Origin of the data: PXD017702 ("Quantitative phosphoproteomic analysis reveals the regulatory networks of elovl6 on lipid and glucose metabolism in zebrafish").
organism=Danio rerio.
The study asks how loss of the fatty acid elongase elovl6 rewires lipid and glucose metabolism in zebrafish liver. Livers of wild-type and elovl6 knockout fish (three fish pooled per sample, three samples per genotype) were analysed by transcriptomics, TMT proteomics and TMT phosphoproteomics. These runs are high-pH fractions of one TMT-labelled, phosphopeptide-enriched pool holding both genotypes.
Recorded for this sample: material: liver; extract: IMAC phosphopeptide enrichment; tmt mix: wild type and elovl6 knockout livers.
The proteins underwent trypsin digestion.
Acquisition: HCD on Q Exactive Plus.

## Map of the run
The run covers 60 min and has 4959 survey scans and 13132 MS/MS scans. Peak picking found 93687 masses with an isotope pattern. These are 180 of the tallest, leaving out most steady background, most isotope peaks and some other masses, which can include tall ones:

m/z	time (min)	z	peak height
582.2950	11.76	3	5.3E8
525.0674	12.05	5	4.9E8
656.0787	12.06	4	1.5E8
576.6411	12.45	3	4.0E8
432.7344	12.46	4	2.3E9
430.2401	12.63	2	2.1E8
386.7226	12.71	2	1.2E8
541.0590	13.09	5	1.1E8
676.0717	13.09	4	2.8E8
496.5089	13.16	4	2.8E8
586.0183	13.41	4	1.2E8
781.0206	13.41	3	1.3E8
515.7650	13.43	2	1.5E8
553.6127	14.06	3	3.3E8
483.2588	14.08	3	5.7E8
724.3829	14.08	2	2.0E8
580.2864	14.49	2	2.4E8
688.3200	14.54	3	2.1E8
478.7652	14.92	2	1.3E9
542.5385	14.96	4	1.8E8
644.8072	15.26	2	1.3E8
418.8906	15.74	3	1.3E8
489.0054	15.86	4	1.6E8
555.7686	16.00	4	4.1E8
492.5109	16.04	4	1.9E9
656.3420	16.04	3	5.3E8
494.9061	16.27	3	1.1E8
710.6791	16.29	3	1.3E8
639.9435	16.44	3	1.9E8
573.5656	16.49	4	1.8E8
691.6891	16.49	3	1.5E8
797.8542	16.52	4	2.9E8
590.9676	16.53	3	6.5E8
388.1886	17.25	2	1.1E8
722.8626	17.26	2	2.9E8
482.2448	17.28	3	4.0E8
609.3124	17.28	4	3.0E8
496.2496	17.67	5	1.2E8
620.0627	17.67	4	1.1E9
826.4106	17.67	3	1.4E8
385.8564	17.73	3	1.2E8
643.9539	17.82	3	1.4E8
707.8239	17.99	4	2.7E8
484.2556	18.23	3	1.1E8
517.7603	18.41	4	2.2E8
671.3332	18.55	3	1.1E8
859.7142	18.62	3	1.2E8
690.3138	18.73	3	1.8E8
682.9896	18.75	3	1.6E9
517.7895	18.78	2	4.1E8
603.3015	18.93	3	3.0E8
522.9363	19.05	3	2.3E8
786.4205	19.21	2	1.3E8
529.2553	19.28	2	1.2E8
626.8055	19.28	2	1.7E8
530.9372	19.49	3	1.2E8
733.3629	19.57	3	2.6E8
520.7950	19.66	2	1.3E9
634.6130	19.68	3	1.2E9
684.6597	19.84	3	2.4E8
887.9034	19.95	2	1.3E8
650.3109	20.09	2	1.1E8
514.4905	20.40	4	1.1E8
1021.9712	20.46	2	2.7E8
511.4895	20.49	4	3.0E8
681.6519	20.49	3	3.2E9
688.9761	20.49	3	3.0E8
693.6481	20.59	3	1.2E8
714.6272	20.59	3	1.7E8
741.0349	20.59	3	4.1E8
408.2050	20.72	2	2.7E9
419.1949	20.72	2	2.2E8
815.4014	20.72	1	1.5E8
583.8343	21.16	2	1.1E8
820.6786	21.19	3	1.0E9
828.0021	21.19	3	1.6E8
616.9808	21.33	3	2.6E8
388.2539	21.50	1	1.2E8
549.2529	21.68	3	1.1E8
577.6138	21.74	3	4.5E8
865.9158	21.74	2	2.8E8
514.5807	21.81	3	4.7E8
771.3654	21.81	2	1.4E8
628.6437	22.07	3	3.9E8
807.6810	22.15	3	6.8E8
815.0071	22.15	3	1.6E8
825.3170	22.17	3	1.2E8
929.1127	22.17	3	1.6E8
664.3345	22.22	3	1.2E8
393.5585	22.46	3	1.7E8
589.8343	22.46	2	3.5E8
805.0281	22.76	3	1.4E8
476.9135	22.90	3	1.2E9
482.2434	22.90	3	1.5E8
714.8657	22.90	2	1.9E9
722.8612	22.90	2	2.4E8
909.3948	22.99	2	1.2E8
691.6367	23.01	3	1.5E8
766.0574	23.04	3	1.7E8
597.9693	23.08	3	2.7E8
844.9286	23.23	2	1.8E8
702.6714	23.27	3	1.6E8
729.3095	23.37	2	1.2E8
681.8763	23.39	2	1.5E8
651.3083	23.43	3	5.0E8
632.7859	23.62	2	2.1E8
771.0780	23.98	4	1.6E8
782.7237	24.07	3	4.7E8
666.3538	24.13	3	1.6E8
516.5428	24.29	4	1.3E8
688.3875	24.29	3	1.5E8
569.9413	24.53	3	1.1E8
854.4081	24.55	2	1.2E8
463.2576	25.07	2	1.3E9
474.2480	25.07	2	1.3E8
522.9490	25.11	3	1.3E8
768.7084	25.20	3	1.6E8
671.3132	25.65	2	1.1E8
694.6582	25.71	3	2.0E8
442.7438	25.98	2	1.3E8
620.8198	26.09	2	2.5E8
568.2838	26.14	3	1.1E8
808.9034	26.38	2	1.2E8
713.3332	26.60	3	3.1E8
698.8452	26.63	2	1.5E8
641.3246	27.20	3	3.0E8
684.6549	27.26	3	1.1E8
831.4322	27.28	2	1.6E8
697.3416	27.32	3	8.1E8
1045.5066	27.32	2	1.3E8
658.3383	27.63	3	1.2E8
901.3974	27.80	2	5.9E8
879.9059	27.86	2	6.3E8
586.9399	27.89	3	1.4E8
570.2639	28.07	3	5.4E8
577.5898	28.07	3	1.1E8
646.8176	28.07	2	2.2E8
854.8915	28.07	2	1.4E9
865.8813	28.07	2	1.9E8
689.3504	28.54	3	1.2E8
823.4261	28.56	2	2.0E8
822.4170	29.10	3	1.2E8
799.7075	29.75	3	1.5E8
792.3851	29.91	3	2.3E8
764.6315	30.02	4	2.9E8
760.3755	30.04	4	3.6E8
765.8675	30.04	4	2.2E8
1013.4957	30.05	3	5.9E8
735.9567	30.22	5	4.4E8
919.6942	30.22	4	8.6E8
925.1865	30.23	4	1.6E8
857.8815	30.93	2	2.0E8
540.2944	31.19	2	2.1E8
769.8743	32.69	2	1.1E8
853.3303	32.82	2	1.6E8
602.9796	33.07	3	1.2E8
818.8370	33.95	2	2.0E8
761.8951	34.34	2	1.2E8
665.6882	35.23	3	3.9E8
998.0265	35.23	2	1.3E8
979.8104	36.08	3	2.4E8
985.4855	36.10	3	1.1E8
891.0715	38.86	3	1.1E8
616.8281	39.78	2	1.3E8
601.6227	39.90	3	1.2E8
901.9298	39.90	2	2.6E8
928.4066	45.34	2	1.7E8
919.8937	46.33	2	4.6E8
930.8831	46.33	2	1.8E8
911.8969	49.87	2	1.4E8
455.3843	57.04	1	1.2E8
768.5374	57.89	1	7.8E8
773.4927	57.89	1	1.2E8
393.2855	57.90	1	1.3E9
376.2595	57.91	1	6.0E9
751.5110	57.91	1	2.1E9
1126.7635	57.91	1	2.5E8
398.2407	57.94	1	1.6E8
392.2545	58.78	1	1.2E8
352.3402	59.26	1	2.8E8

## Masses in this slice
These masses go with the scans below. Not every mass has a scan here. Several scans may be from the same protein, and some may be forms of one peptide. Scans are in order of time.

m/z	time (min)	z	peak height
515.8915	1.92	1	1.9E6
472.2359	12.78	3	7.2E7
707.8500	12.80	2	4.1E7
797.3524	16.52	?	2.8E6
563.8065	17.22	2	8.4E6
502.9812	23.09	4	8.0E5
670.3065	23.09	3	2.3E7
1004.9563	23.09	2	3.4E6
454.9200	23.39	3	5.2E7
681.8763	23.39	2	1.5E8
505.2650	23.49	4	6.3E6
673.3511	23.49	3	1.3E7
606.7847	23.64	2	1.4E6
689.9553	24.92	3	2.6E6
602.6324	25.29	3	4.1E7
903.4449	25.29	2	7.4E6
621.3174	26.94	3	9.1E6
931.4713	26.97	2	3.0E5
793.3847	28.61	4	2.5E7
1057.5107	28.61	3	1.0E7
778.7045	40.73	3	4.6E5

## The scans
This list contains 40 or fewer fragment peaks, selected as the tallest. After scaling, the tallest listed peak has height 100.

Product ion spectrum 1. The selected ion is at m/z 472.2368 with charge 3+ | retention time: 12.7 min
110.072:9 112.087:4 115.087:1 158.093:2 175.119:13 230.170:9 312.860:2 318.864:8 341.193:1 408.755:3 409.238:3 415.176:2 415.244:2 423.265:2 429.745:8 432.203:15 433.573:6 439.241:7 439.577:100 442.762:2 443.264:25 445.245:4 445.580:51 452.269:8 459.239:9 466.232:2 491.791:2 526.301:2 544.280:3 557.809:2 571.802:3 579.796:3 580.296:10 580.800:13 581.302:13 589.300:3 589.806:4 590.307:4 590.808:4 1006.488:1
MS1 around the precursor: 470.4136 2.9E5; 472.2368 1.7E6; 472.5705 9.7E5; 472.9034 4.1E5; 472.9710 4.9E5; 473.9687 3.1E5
Putative IDs:
#1 [+229.1629]-GGDK[+229.1629]S[+79.9663]PC[+57.0215]R 0.99
Source protein: AHNAK nucleoprotein (ahnak, F1QZ50)
Ions assigned: [(112.09, "immonium R-NH3"), (158.09, "y1-NH3"), (175.12, "y1"), (230.17, "whole tag"), (408.76, "b4++"), (415.18, "y3-NH3"), (429.75, "y5-H3PO4++"), (432.20, "y3"), (439.58, "precursor-H3PO4+++"), (443.26, "b5-H3PO4++"), (459.24, "b3"), (466.23, "precursor-H2O+++"), (491.79, "b6-H3PO4++"), (571.80, "b7-H3PO4++")]

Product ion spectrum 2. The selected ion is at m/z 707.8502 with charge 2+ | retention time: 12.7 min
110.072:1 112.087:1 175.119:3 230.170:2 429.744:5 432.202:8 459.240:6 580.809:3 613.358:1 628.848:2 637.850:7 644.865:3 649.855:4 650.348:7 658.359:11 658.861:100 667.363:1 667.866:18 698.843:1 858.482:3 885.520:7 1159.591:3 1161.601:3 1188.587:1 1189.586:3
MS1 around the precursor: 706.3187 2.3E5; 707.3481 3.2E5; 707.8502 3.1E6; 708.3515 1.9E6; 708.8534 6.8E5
The same neutral mass as scan 1, in a different charge state and at about the same time. The peaks in common include scan 1's b3, y1 and y3.
Putative IDs:
#1 [+229.1629]-GGDK[+229.1629]S[+79.9663]PC[+57.0215]R 0.90
Source protein: AHNAK nucleoprotein (ahnak, F1QZ50)
Ions assigned: [(112.09, "immonium R-NH3"), (175.12, "y1"), (230.17, "whole tag"), (429.74, "y5-H3PO4++"), (432.20, "y3"), (459.24, "b3"), (658.86, "precursor-H3PO4++"), (698.84, "precursor-H2O++"), (858.48, "y5-H3PO4"), (885.52, "b5-H3PO4")]

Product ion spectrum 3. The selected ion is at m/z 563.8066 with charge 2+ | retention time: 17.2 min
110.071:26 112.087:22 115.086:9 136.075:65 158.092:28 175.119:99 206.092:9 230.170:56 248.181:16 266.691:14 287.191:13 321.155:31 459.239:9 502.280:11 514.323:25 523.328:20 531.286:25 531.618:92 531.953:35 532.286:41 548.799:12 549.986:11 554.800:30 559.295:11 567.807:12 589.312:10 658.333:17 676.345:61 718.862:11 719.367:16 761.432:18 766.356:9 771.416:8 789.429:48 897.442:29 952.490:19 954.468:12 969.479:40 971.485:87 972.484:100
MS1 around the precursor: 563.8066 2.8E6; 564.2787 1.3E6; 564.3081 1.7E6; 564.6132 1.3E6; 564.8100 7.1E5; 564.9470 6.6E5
Putative IDs:
#1 [+229.1629]-GASGSSLYR 0.99
Source protein: Pre-mRNA-splicing regulator WTAP (wtap, Q7SXL7)
Ions assigned: [(112.09, "immonium R-NH3"), (136.08, "immonium Y"), (158.09, "y1-NH3"), (175.12, "y1"), (230.17, "whole tag"), (287.19, "b1"), (321.16, "y2-NH3"), (502.28, "b4"), (554.80, "precursor-H2O++"), (589.31, "b5"), (658.33, "b6-H2O"), (676.35, "b6"), (761.43, "a7"), (771.42, "b7-H2O"), (789.43, "b7"), (952.49, "b8")]

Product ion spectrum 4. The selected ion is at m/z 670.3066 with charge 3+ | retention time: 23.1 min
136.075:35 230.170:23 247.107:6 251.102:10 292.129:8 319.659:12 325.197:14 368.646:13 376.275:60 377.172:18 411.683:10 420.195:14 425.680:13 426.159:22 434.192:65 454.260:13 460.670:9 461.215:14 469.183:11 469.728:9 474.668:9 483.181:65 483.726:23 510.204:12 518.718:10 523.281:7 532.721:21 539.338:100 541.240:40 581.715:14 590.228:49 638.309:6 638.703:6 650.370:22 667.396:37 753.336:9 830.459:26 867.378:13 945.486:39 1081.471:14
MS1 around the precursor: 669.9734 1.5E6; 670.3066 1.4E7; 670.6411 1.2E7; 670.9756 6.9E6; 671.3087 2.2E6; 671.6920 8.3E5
Putative IDs:
#1 [+229.1629]-SHS[+79.9663]DDNVDYQYK[+229.1629] 0.65
#2 [+229.1629]-S[+79.9663]HSDDNVDYQYK[+229.1629] 0.30
Source protein: Caspase-3b isoform X1 (casp3b, A0AC58H6L3)
Ions assigned (first sequence): [(136.08, "immonium Y"), (230.17, "whole tag"), (292.13, "int. YQ"), (319.66, "b4-H3PO4++"), (368.65, "b4++"), (376.28, "y1"), (377.17, "b5-H3PO4++"), (426.16, "b5++"), (434.19, "b6-H3PO4++"), (454.26, "b2"), (474.67, "b6-NH3++"), (483.18, "b6++"), (483.73, "b7-H3PO4++"), (523.28, "b3-H3PO4"), (539.34, "y2"), (541.24, "b8-H3PO4++"), (581.72, "b8-NH3++"), (590.23, "b8++"), (638.31, "b4-H3PO4"), (650.37, "y3-NH3"), (667.40, "y3"), (753.34, "b5-H3PO4"), (830.46, "y4"), (867.38, "b6-H3PO4"), (945.49, "y5"), (1081.47, "b8-H3PO4")]

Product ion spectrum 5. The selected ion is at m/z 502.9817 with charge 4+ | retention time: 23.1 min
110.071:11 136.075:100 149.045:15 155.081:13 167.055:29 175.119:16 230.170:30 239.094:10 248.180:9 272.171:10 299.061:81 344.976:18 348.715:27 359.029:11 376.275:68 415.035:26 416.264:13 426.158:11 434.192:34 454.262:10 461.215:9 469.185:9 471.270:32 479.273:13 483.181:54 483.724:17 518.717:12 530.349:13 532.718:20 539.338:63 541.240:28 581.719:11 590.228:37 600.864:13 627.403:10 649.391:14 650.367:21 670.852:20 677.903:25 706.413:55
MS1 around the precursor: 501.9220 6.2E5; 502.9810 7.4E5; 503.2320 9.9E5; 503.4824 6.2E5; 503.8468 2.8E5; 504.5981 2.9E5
Putative IDs:
#1 [+229.1629]-SHS[+79.9663]DDNVDYQYK[+229.1629] 0.85
#2 [+229.1629]-S[+79.9663]HSDDNVDYQYK[+229.1629] 0.15
Source protein: Caspase-3b isoform X1 (casp3b, A0AC58H6L3)
Ions assigned (first sequence): [(110.07, "immonium H"), (136.08, "immonium Y"), (230.17, "whole tag"), (376.28, "y1"), (426.16, "b5++"), (434.19, "b6-H3PO4++"), (454.26, "b2"), (483.18, "b6++"), (483.72, "b7-H3PO4++"), (532.72, "b7++"), (539.34, "y2"), (541.24, "b8-H3PO4++"), (581.72, "b8-NH3++"), (590.23, "b8++"), (650.37, "y3-NH3")]

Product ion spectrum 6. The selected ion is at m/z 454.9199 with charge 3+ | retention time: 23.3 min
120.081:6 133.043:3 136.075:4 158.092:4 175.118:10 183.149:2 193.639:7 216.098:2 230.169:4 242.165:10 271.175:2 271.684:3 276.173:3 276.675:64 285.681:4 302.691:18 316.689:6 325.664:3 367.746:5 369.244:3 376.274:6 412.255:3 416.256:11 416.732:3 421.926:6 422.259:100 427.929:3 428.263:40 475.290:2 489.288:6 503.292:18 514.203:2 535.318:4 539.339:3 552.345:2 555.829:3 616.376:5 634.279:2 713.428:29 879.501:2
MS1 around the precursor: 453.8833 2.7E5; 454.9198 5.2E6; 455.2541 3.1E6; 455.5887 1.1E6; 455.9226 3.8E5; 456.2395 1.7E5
Putative IDs:
#1 [+229.1629]-RPS[+79.9663]PISQLR 0.99
Source protein: Cyclin-L1 (ccnl1, Q7ZVX0)
Ions assigned: [(158.09, "y1-NH3"), (175.12, "y1"), (193.64, "b1++"), (216.10, "int. SQ"), (230.17, "whole tag"), (242.17, "b2++"), (271.18, "y2-NH3"), (276.68, "b3-H3PO4++"), (325.66, "b3++"), (416.26, "y3"), (422.26, "precursor-H3PO4+++"), (489.29, "b7-H3PO4++"), (503.29, "y4"), (552.35, "b3-H3PO4"), (616.38, "y5"), (713.43, "y6"), (879.50, "y8-H3PO4")]

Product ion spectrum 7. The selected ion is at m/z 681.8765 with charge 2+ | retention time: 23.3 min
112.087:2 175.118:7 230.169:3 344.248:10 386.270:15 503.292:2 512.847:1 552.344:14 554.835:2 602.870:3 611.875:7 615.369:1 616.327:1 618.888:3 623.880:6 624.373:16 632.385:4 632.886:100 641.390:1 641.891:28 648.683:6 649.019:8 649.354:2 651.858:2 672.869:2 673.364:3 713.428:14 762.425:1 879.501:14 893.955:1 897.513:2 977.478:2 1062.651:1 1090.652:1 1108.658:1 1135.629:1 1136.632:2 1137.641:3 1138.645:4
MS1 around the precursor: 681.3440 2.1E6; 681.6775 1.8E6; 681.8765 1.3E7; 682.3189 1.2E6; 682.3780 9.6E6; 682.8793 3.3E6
The same neutral mass as scan 6, in a different charge state and at about the same time. The peaks in common include scan 6's y1, y4 and y6.
Putative IDs:
#1 [+229.1629]-RPS[+79.9663]PISQLR 0.99
Source protein: Cyclin-L1 (ccnl1, Q7ZVX0)
Ions assigned: [(112.09, "immonium R-NH3"), (175.12, "y1"), (230.17, "whole tag"), (386.27, "b1"), (503.29, "y4"), (552.34, "b3-H3PO4"), (632.89, "precursor-H3PO4++"), (672.87, "precursor-H2O++"), (673.36, "precursor-NH3++"), (713.43, "y6"), (879.50, "y8-H3PO4"), (977.48, "y8"), (1090.65, "b8-H3PO4")]

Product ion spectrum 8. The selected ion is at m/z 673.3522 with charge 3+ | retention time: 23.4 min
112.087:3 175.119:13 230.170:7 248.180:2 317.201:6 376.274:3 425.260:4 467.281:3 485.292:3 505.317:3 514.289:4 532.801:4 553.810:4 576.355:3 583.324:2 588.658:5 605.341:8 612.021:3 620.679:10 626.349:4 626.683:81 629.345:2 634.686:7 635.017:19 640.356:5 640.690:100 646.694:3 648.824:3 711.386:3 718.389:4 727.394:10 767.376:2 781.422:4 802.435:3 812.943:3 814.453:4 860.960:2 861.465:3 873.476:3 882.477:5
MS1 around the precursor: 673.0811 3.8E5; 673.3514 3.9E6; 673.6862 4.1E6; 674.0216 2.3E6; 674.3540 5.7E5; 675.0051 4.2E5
Putative IDs:
#1 [+229.1629]-SPLASEGRLS[+79.9663]PEPGRR 0.90
Source protein: La ribonucleoprotein 6, translational regulator a (larp6a, Q6PHD4)
Ions assigned: [(112.09, "immonium R-NH3"), (175.12, "y1"), (230.17, "whole tag"), (317.20, "b1"), (467.28, "y4-H2O"), (485.29, "y4"), (514.29, "b8++"), (553.81, "y10-H3PO4++"), (605.34, "b10-H3PO4++"), (640.69, "precursor-H3PO4+++"), (711.39, "y6"), (718.39, "b12-H3PO4++"), (767.38, "b12++"), (802.44, "y15-H3PO4++"), (814.45, "b6"), (873.48, "b15-H3PO4++")]

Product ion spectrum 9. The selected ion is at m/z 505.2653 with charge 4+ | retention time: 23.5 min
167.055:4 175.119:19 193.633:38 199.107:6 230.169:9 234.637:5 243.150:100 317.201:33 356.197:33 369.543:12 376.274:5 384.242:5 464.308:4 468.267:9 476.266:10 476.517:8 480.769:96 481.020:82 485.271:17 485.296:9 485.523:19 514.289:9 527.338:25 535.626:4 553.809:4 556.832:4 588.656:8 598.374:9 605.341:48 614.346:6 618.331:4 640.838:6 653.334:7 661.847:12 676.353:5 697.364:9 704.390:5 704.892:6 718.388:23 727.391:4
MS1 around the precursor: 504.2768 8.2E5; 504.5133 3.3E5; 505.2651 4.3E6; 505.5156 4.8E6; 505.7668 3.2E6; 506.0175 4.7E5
The same neutral mass as scan 8, in a different charge state and at about the same time. Recurring here: that scan's b1, b8++, y1 and y4.
Putative IDs:
#1 [+229.1629]-SPLASEGRLS[+79.9663]PEPGRR 0.98
Source protein: La ribonucleoprotein 6, translational regulator a (larp6a, Q6PHD4)
Ions assigned: [(175.12, "y1"), (230.17, "whole tag"), (234.64, "y4-NH3++"), (243.15, "y4++"), (317.20, "b1"), (356.20, "y6++"), (468.27, "y4-NH3"), (480.77, "precursor-H3PO4++++"), (481.02, "precursor-H3PO4++++ 13C"), (485.30, "y4"), (514.29, "b8++"), (527.34, "b3"), (553.81, "y10-H3PO4++"), (598.37, "b4"), (605.34, "b10-H3PO4++"), (618.33, "y11-H3PO4++"), (661.85, "y12-H3PO4++"), (697.36, "y13-H3PO4++"), (718.39, "b12-H3PO4++")]

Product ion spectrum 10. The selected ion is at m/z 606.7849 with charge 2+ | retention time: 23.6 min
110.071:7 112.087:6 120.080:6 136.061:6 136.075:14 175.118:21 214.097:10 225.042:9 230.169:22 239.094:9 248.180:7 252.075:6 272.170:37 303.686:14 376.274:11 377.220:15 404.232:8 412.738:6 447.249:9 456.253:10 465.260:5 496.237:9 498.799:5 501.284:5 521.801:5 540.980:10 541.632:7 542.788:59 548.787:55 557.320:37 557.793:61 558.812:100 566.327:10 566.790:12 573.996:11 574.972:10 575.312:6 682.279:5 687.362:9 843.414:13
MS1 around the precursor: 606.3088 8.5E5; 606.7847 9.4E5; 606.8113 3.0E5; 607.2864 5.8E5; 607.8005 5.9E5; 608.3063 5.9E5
Putative IDs:
#1 [+229.1629]-SSPWSS[+79.9663]PR 0.75
Source protein: La ribonucleoprotein 6, translational regulator a (larp6a, Q6PHD4), if the peptide is right
Ions assigned: [(112.09, "immonium R-NH3"), (175.12, "y1"), (230.17, "whole tag"), (272.17, "y2"), (404.23, "b2"), (501.28, "b3"), (557.79, "precursor-H3PO4++"), (687.36, "b4"), (843.41, "b6-H3PO4")]

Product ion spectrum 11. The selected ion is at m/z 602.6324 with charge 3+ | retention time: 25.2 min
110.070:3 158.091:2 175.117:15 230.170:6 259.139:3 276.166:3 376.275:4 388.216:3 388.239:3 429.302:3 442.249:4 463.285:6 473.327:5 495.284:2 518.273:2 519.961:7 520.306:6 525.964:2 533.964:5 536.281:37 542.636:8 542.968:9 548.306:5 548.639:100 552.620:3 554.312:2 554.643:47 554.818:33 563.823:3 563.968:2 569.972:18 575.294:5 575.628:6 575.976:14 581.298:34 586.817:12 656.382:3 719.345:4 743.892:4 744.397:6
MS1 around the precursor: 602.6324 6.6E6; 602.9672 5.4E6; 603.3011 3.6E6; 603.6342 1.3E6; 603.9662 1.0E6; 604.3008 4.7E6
Putative IDs:
#1 [+229.1629]-M[+15.9949]EITIRNS[+79.9663]PYTR 0.90
Source protein: cyclin-dependent kinase (cdk11b, A0A8M3BC62)
Ions assigned: [(158.09, "y1-NH3"), (175.12, "y1"), (230.17, "whole tag"), (259.14, "y2-NH3"), (276.17, "y2"), (442.25, "b2-CH4SO"), (495.28, "b6++"), (518.27, "y4-H2O"), (536.28, "y4"), (569.97, "precursor-H3PO4+++"), (581.30, "precursor-CH4SO+++"), (586.82, "b8-H3PO4++"), (656.38, "b4-CH4SO"), (719.35, "y6-H3PO4")]

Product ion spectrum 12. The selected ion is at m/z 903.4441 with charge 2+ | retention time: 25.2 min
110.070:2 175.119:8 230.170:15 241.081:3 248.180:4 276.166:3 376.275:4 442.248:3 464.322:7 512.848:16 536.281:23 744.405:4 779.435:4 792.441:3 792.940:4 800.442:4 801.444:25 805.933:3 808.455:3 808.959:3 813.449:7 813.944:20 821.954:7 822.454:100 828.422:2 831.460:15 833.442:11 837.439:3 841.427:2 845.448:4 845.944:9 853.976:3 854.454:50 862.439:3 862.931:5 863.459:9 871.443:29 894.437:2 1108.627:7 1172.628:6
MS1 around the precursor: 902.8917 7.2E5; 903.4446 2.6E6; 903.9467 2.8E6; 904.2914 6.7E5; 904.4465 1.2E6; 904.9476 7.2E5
Same neutral mass as scan 11, in a different charge state and at about the same time. The peaks in common include scan 11's y1, y2 and y4.
Putative IDs:
#1 [+229.1629]-M[+15.9949]EITIRNS[+79.9663]PYTR 0.85
Source protein: cyclin-dependent kinase (cdk11b, A0A8M3BC62)
Ions assigned: [(175.12, "y1"), (230.17, "whole tag"), (276.17, "y2"), (442.25, "b2-CH4SO"), (536.28, "y4"), (854.45, "precursor-H3PO4++"), (871.44, "precursor-CH4SO++"), (894.44, "precursor-H2O++"), (1172.63, "b8-H3PO4")]

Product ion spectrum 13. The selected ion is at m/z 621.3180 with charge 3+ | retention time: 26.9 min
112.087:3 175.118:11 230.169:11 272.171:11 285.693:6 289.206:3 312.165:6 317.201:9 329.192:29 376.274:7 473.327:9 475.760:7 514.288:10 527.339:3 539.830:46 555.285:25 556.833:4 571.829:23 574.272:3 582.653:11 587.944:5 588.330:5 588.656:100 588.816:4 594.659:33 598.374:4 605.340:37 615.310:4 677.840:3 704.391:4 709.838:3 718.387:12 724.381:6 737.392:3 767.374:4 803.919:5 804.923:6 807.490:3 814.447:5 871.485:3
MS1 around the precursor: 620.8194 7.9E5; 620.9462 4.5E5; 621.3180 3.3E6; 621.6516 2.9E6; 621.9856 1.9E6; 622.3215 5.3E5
Relative to scan 9, this peptide measures about 156.10 Da lighter. Shared peaks include scan 9's b1, b3, b4, b8++ and y1. Moved by the same mass: scan 9's y4 to 329.19 (y3 here).
Putative IDs:
#1 [+229.1629]-SPLASEGRLS[+79.9663]PEPGR 0.99
Source protein: La ribonucleoprotein 6, translational regulator a (larp6a, Q6PHD4)
Ions assigned: [(112.09, "immonium R-NH3"), (175.12, "y1"), (230.17, "whole tag"), (289.21, "a1"), (312.17, "y3-NH3"), (317.20, "b1"), (329.19, "y3"), (475.76, "y9-H3PO4++"), (514.29, "b8++"), (527.34, "b3"), (555.29, "y5"), (588.66, "precursor-H3PO4+++"), (598.37, "b4"), (605.34, "b10-H3PO4++"), (615.31, "precursor-H2O+++"), (718.39, "b12-H3PO4++"), (724.38, "y14-H3PO4++"), (737.39, "y7-H3PO4"), (767.37, "b12++"), (814.45, "b6")]

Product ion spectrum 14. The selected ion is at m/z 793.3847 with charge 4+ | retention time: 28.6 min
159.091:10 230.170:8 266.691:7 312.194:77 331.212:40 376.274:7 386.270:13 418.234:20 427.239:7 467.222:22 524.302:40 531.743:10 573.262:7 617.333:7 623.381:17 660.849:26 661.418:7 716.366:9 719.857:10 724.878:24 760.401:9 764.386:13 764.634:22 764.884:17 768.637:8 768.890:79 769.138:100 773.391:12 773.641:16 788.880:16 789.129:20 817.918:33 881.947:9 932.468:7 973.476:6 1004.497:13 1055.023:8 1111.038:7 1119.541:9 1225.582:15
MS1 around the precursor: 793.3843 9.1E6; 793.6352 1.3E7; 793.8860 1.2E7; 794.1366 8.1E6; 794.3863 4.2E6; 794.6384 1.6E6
Putative IDs:
#1 [+229.1629]-RPAS[+79.9663]PDETGSTQWQSADLGTDERK[+229.1629] 0.99
Source protein: Small acidic protein (smap, Q7ZVC9)
Ions assigned: [(159.09, "immonium W"), (230.17, "whole tag"), (266.69, "y2++"), (312.19, "b4-H3PO4++"), (331.21, "y3++"), (376.27, "y1"), (386.27, "b1"), (418.23, "b6-H3PO4++"), (467.22, "b6++"), (524.30, "y7++"), (531.74, "b7++"), (573.26, "b8-H2O++"), (617.33, "y9++"), (623.38, "b4-H3PO4"), (660.85, "y10++"), (661.42, "y3"), (716.37, "y11-NH3++"), (719.86, "b12-H3PO4++"), (724.88, "y11++"), (768.89, "precursor-H3PO4++++"), (769.14, "precursor-H3PO4++++ 13C"), (788.88, "precursor-H2O++++"), (789.13, "precursor-NH3++++"), (817.92, "y12++"), (881.95, "y13++"), (932.47, "y14++"), (1004.50, "y16++"), (1055.02, "y17++"), (1111.04, "y18-NH3++"), (1119.54, "y18++"), (1225.58, "y20++")]

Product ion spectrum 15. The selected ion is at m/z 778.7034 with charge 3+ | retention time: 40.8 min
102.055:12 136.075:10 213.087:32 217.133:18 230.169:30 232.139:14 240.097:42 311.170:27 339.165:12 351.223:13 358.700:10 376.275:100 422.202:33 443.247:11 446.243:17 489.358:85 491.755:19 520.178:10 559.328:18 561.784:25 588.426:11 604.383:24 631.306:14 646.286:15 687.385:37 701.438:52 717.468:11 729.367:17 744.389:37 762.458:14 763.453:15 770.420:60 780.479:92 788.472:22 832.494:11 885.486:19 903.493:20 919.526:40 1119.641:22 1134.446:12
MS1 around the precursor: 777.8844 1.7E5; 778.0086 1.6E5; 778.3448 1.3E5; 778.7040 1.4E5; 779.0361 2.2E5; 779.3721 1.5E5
Putative IDs:
#1 [+229.1629]-TDIQT[+79.9663]PDAS[+79.9663]LDSPDLK[+229.1629] 0.90
#2 [+229.1629]-TDIQT[+79.9663]PDASLDS[+79.9663]PDLK[+229.1629] 0.05
Source protein: AHNAK nucleoprotein (ahnak, F1QZ50)
Ions assigned (first sequence): [(213.09, "int. PD"), (230.17, "whole tag"), (351.22, "y4++"), (376.28, "y1"), (443.25, "y6-H2O++"), (446.24, "b2"), (489.36, "y2"), (559.33, "b3"), (604.38, "y3"), (687.39, "b4"), (701.44, "y4"), (770.42, "b5-H3PO4"), (788.47, "y5"), (885.49, "y6-H2O"), (903.49, "y6")]

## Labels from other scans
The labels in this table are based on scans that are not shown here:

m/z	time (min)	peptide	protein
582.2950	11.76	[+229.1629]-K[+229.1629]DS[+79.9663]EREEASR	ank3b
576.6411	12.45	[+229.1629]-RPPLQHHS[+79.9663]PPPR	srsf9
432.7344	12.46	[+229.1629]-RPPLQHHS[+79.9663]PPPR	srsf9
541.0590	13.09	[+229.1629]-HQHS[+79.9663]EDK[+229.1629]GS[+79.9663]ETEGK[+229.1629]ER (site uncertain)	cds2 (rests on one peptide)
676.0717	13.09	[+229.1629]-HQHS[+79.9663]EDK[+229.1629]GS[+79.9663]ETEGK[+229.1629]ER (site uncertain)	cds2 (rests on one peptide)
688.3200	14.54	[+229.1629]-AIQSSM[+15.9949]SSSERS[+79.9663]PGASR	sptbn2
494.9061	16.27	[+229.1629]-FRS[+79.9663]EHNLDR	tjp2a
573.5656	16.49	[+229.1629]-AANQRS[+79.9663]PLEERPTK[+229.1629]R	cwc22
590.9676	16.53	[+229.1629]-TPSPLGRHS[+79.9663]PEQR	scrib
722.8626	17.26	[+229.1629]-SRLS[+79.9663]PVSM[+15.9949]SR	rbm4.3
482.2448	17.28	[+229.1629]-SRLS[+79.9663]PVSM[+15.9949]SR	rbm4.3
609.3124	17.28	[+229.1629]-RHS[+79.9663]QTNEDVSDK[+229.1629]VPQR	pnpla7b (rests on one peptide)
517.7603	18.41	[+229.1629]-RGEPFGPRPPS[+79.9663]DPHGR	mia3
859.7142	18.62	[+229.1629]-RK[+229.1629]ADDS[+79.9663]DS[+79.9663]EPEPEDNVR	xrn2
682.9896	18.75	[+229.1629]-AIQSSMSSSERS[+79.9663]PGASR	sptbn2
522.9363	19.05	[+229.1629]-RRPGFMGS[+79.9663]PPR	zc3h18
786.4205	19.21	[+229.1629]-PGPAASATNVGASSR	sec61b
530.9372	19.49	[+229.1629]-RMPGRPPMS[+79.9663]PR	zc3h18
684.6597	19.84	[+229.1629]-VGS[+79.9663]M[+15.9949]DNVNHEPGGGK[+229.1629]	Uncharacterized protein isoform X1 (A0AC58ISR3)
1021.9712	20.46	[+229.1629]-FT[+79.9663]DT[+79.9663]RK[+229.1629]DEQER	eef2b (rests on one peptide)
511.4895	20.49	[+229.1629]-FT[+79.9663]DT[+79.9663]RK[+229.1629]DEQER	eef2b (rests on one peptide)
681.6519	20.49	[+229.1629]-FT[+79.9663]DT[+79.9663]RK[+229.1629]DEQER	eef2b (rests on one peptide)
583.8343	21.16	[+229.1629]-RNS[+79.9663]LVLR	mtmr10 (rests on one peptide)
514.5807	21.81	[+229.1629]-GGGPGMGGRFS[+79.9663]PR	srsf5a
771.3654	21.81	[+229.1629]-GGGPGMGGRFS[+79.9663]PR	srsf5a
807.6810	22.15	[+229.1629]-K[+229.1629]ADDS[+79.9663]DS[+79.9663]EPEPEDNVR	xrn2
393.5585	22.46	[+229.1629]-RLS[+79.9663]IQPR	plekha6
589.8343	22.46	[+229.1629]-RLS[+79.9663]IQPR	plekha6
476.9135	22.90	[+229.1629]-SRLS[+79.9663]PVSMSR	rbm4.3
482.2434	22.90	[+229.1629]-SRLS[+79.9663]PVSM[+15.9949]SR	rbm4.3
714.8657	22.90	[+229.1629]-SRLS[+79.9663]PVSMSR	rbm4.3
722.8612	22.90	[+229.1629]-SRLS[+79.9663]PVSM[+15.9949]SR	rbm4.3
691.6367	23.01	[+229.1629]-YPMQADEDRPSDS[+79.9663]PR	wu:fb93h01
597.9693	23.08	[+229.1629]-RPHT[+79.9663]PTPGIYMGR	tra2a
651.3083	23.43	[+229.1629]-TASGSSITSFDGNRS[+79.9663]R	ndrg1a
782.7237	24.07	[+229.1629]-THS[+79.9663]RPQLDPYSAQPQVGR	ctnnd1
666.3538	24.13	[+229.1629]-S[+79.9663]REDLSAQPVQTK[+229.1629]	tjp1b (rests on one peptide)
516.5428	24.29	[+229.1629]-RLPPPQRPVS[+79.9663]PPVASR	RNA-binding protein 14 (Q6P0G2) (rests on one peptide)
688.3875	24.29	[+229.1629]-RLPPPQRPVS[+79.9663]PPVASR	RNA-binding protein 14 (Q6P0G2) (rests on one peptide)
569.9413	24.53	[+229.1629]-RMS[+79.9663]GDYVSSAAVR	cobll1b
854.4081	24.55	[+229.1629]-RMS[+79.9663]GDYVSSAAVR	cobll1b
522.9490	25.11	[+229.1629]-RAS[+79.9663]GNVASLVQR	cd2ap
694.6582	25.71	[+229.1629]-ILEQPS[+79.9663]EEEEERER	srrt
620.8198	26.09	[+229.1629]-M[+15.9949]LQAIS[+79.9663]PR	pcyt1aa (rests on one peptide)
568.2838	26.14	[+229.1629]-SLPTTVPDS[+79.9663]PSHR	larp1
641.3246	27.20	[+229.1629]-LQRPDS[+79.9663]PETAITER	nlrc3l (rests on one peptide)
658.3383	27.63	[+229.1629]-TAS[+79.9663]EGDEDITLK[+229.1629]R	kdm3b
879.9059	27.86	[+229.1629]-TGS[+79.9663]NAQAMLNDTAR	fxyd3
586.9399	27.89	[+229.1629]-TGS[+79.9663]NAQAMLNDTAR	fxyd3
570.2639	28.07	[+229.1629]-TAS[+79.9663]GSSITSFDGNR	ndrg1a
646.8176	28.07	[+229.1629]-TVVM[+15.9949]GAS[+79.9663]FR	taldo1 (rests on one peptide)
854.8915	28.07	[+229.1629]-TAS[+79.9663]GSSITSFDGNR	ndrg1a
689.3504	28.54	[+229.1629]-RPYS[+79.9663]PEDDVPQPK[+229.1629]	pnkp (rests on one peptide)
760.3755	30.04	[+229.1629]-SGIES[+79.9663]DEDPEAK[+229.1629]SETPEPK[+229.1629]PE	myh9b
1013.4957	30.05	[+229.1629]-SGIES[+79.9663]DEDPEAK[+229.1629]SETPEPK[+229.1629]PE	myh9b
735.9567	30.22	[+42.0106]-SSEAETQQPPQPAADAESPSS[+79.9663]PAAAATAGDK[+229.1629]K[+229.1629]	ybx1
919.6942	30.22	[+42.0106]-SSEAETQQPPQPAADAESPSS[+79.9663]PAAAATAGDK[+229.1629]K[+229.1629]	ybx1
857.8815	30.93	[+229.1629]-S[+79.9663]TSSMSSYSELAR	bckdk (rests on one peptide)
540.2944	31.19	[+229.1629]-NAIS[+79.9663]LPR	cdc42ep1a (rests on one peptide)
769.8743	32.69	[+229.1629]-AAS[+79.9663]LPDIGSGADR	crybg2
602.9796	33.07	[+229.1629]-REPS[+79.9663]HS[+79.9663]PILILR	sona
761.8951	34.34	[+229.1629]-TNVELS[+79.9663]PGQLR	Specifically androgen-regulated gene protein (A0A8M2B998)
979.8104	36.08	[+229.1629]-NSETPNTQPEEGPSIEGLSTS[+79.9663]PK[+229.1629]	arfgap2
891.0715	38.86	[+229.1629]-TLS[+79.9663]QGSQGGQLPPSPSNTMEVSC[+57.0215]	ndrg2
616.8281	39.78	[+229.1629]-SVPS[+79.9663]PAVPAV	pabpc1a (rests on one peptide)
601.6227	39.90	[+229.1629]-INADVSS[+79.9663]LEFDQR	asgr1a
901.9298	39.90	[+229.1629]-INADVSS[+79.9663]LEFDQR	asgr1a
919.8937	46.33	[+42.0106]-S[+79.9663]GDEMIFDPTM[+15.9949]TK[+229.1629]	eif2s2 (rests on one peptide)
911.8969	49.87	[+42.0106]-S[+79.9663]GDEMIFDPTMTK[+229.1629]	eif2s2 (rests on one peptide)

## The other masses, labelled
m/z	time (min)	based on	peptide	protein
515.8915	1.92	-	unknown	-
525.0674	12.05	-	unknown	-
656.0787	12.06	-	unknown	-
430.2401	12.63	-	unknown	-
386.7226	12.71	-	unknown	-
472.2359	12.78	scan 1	[+229.1629]-GGDK[+229.1629]S[+79.9663]PC[+57.0215]R	ahnak
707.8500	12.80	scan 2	[+229.1629]-GGDK[+229.1629]S[+79.9663]PC[+57.0215]R	ahnak
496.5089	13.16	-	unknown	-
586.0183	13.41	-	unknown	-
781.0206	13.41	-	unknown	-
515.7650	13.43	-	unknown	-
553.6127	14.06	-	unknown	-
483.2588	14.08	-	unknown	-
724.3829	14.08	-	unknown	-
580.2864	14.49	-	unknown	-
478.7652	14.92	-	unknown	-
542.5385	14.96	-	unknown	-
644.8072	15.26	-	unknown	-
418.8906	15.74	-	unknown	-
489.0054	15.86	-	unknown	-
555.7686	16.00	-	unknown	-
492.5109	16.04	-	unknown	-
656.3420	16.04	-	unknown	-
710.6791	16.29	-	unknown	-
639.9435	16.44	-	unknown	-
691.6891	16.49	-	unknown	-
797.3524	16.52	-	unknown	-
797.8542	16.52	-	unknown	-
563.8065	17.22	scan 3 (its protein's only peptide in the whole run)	[+229.1629]-GASGSSLYR	wtap (rests on one peptide)
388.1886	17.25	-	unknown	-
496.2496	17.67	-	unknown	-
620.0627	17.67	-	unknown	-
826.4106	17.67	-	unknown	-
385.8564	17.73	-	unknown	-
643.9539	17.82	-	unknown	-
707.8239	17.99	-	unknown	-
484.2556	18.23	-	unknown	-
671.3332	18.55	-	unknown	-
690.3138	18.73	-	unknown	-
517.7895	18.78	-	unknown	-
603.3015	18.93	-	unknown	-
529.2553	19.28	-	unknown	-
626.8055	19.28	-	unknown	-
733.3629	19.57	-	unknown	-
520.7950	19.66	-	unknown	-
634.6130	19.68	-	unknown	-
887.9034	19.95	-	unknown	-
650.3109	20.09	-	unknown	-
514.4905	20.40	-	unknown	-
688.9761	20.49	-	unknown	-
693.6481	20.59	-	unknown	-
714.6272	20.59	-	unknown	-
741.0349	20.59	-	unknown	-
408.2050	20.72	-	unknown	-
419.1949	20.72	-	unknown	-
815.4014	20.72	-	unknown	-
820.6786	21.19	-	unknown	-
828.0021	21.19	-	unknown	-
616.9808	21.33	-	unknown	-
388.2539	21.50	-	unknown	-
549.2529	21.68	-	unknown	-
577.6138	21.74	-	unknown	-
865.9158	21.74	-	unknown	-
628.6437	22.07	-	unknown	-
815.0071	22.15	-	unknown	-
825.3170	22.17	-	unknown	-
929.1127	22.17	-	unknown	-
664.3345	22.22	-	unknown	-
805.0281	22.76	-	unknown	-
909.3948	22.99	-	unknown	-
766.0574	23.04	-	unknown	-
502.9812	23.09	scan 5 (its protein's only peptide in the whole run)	[+229.1629]-SHS[+79.9663]DDNVDYQYK[+229.1629] (site uncertain)	casp3b (rests on one peptide)
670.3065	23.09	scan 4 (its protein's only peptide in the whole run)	[+229.1629]-SHS[+79.9663]DDNVDYQYK[+229.1629] (site uncertain)	casp3b (rests on one peptide)
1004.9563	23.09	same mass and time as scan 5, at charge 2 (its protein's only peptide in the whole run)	[+229.1629]-SHS[+79.9663]DDNVDYQYK[+229.1629] (site uncertain)	casp3b (rests on one peptide)
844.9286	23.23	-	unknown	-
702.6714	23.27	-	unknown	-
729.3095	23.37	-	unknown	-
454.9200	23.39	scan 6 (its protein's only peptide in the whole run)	[+229.1629]-RPS[+79.9663]PISQLR	ccnl1 (rests on one peptide)
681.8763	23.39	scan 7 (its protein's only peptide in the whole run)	[+229.1629]-RPS[+79.9663]PISQLR	ccnl1 (rests on one peptide)
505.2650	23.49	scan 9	[+229.1629]-SPLASEGRLS[+79.9663]PEPGRR	larp6a
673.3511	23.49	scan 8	[+229.1629]-SPLASEGRLS[+79.9663]PEPGRR	larp6a
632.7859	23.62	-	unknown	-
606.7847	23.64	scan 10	[+229.1629]-SSPWSS[+79.9663]PR (uncertain)	larp6a, if the peptide is right
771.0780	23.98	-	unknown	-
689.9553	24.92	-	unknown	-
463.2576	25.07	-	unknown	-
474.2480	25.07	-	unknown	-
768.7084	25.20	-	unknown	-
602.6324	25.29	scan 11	[+229.1629]-M[+15.9949]EITIRNS[+79.9663]PYTR	cdk11b
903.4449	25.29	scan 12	[+229.1629]-M[+15.9949]EITIRNS[+79.9663]PYTR	cdk11b
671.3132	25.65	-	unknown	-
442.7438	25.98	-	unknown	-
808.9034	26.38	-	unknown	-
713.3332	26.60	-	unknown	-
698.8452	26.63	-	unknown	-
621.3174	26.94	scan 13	[+229.1629]-SPLASEGRLS[+79.9663]PEPGR	larp6a
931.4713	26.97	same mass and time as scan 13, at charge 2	[+229.1629]-SPLASEGRLS[+79.9663]PEPGR	larp6a
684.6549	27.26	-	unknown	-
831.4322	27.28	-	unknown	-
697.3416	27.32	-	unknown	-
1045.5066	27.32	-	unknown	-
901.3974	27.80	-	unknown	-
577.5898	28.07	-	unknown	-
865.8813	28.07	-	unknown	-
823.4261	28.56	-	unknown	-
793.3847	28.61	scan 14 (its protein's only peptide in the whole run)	[+229.1629]-RPAS[+79.9663]PDETGSTQWQSADLGTDERK[+229.1629]	smap (rests on one peptide)
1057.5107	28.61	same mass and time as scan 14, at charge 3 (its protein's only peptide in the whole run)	[+229.1629]-RPAS[+79.9663]PDETGSTQWQSADLGTDERK[+229.1629]	smap (rests on one peptide)
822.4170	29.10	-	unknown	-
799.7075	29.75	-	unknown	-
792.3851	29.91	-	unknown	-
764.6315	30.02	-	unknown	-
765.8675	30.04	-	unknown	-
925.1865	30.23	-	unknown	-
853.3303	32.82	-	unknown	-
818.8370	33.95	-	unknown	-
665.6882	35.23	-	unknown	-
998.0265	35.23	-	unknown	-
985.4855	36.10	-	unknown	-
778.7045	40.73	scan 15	[+229.1629]-TDIQT[+79.9663]PDAS[+79.9663]LDSPDLK[+229.1629] (site uncertain)	ahnak
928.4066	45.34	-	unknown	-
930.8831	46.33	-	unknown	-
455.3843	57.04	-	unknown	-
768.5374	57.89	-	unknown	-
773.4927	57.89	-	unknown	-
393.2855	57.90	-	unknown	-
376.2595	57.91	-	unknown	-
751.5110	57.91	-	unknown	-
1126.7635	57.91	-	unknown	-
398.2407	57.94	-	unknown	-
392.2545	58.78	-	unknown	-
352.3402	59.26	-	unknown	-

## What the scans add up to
- Scans 1, 2 and 15: 2 peptides of AHNAK nucleoprotein (ahnak, F1QZ50). These scans cover residues 91-98 and 6020-6035 of its 6417 residues.
- Scans 8, 9 and 13: 2 peptides of La ribonucleoprotein 6, translational regulator a (larp6a, Q6PHD4). These scans cover residues 391-406 of its 485 residues. Scan 10 may belong here too.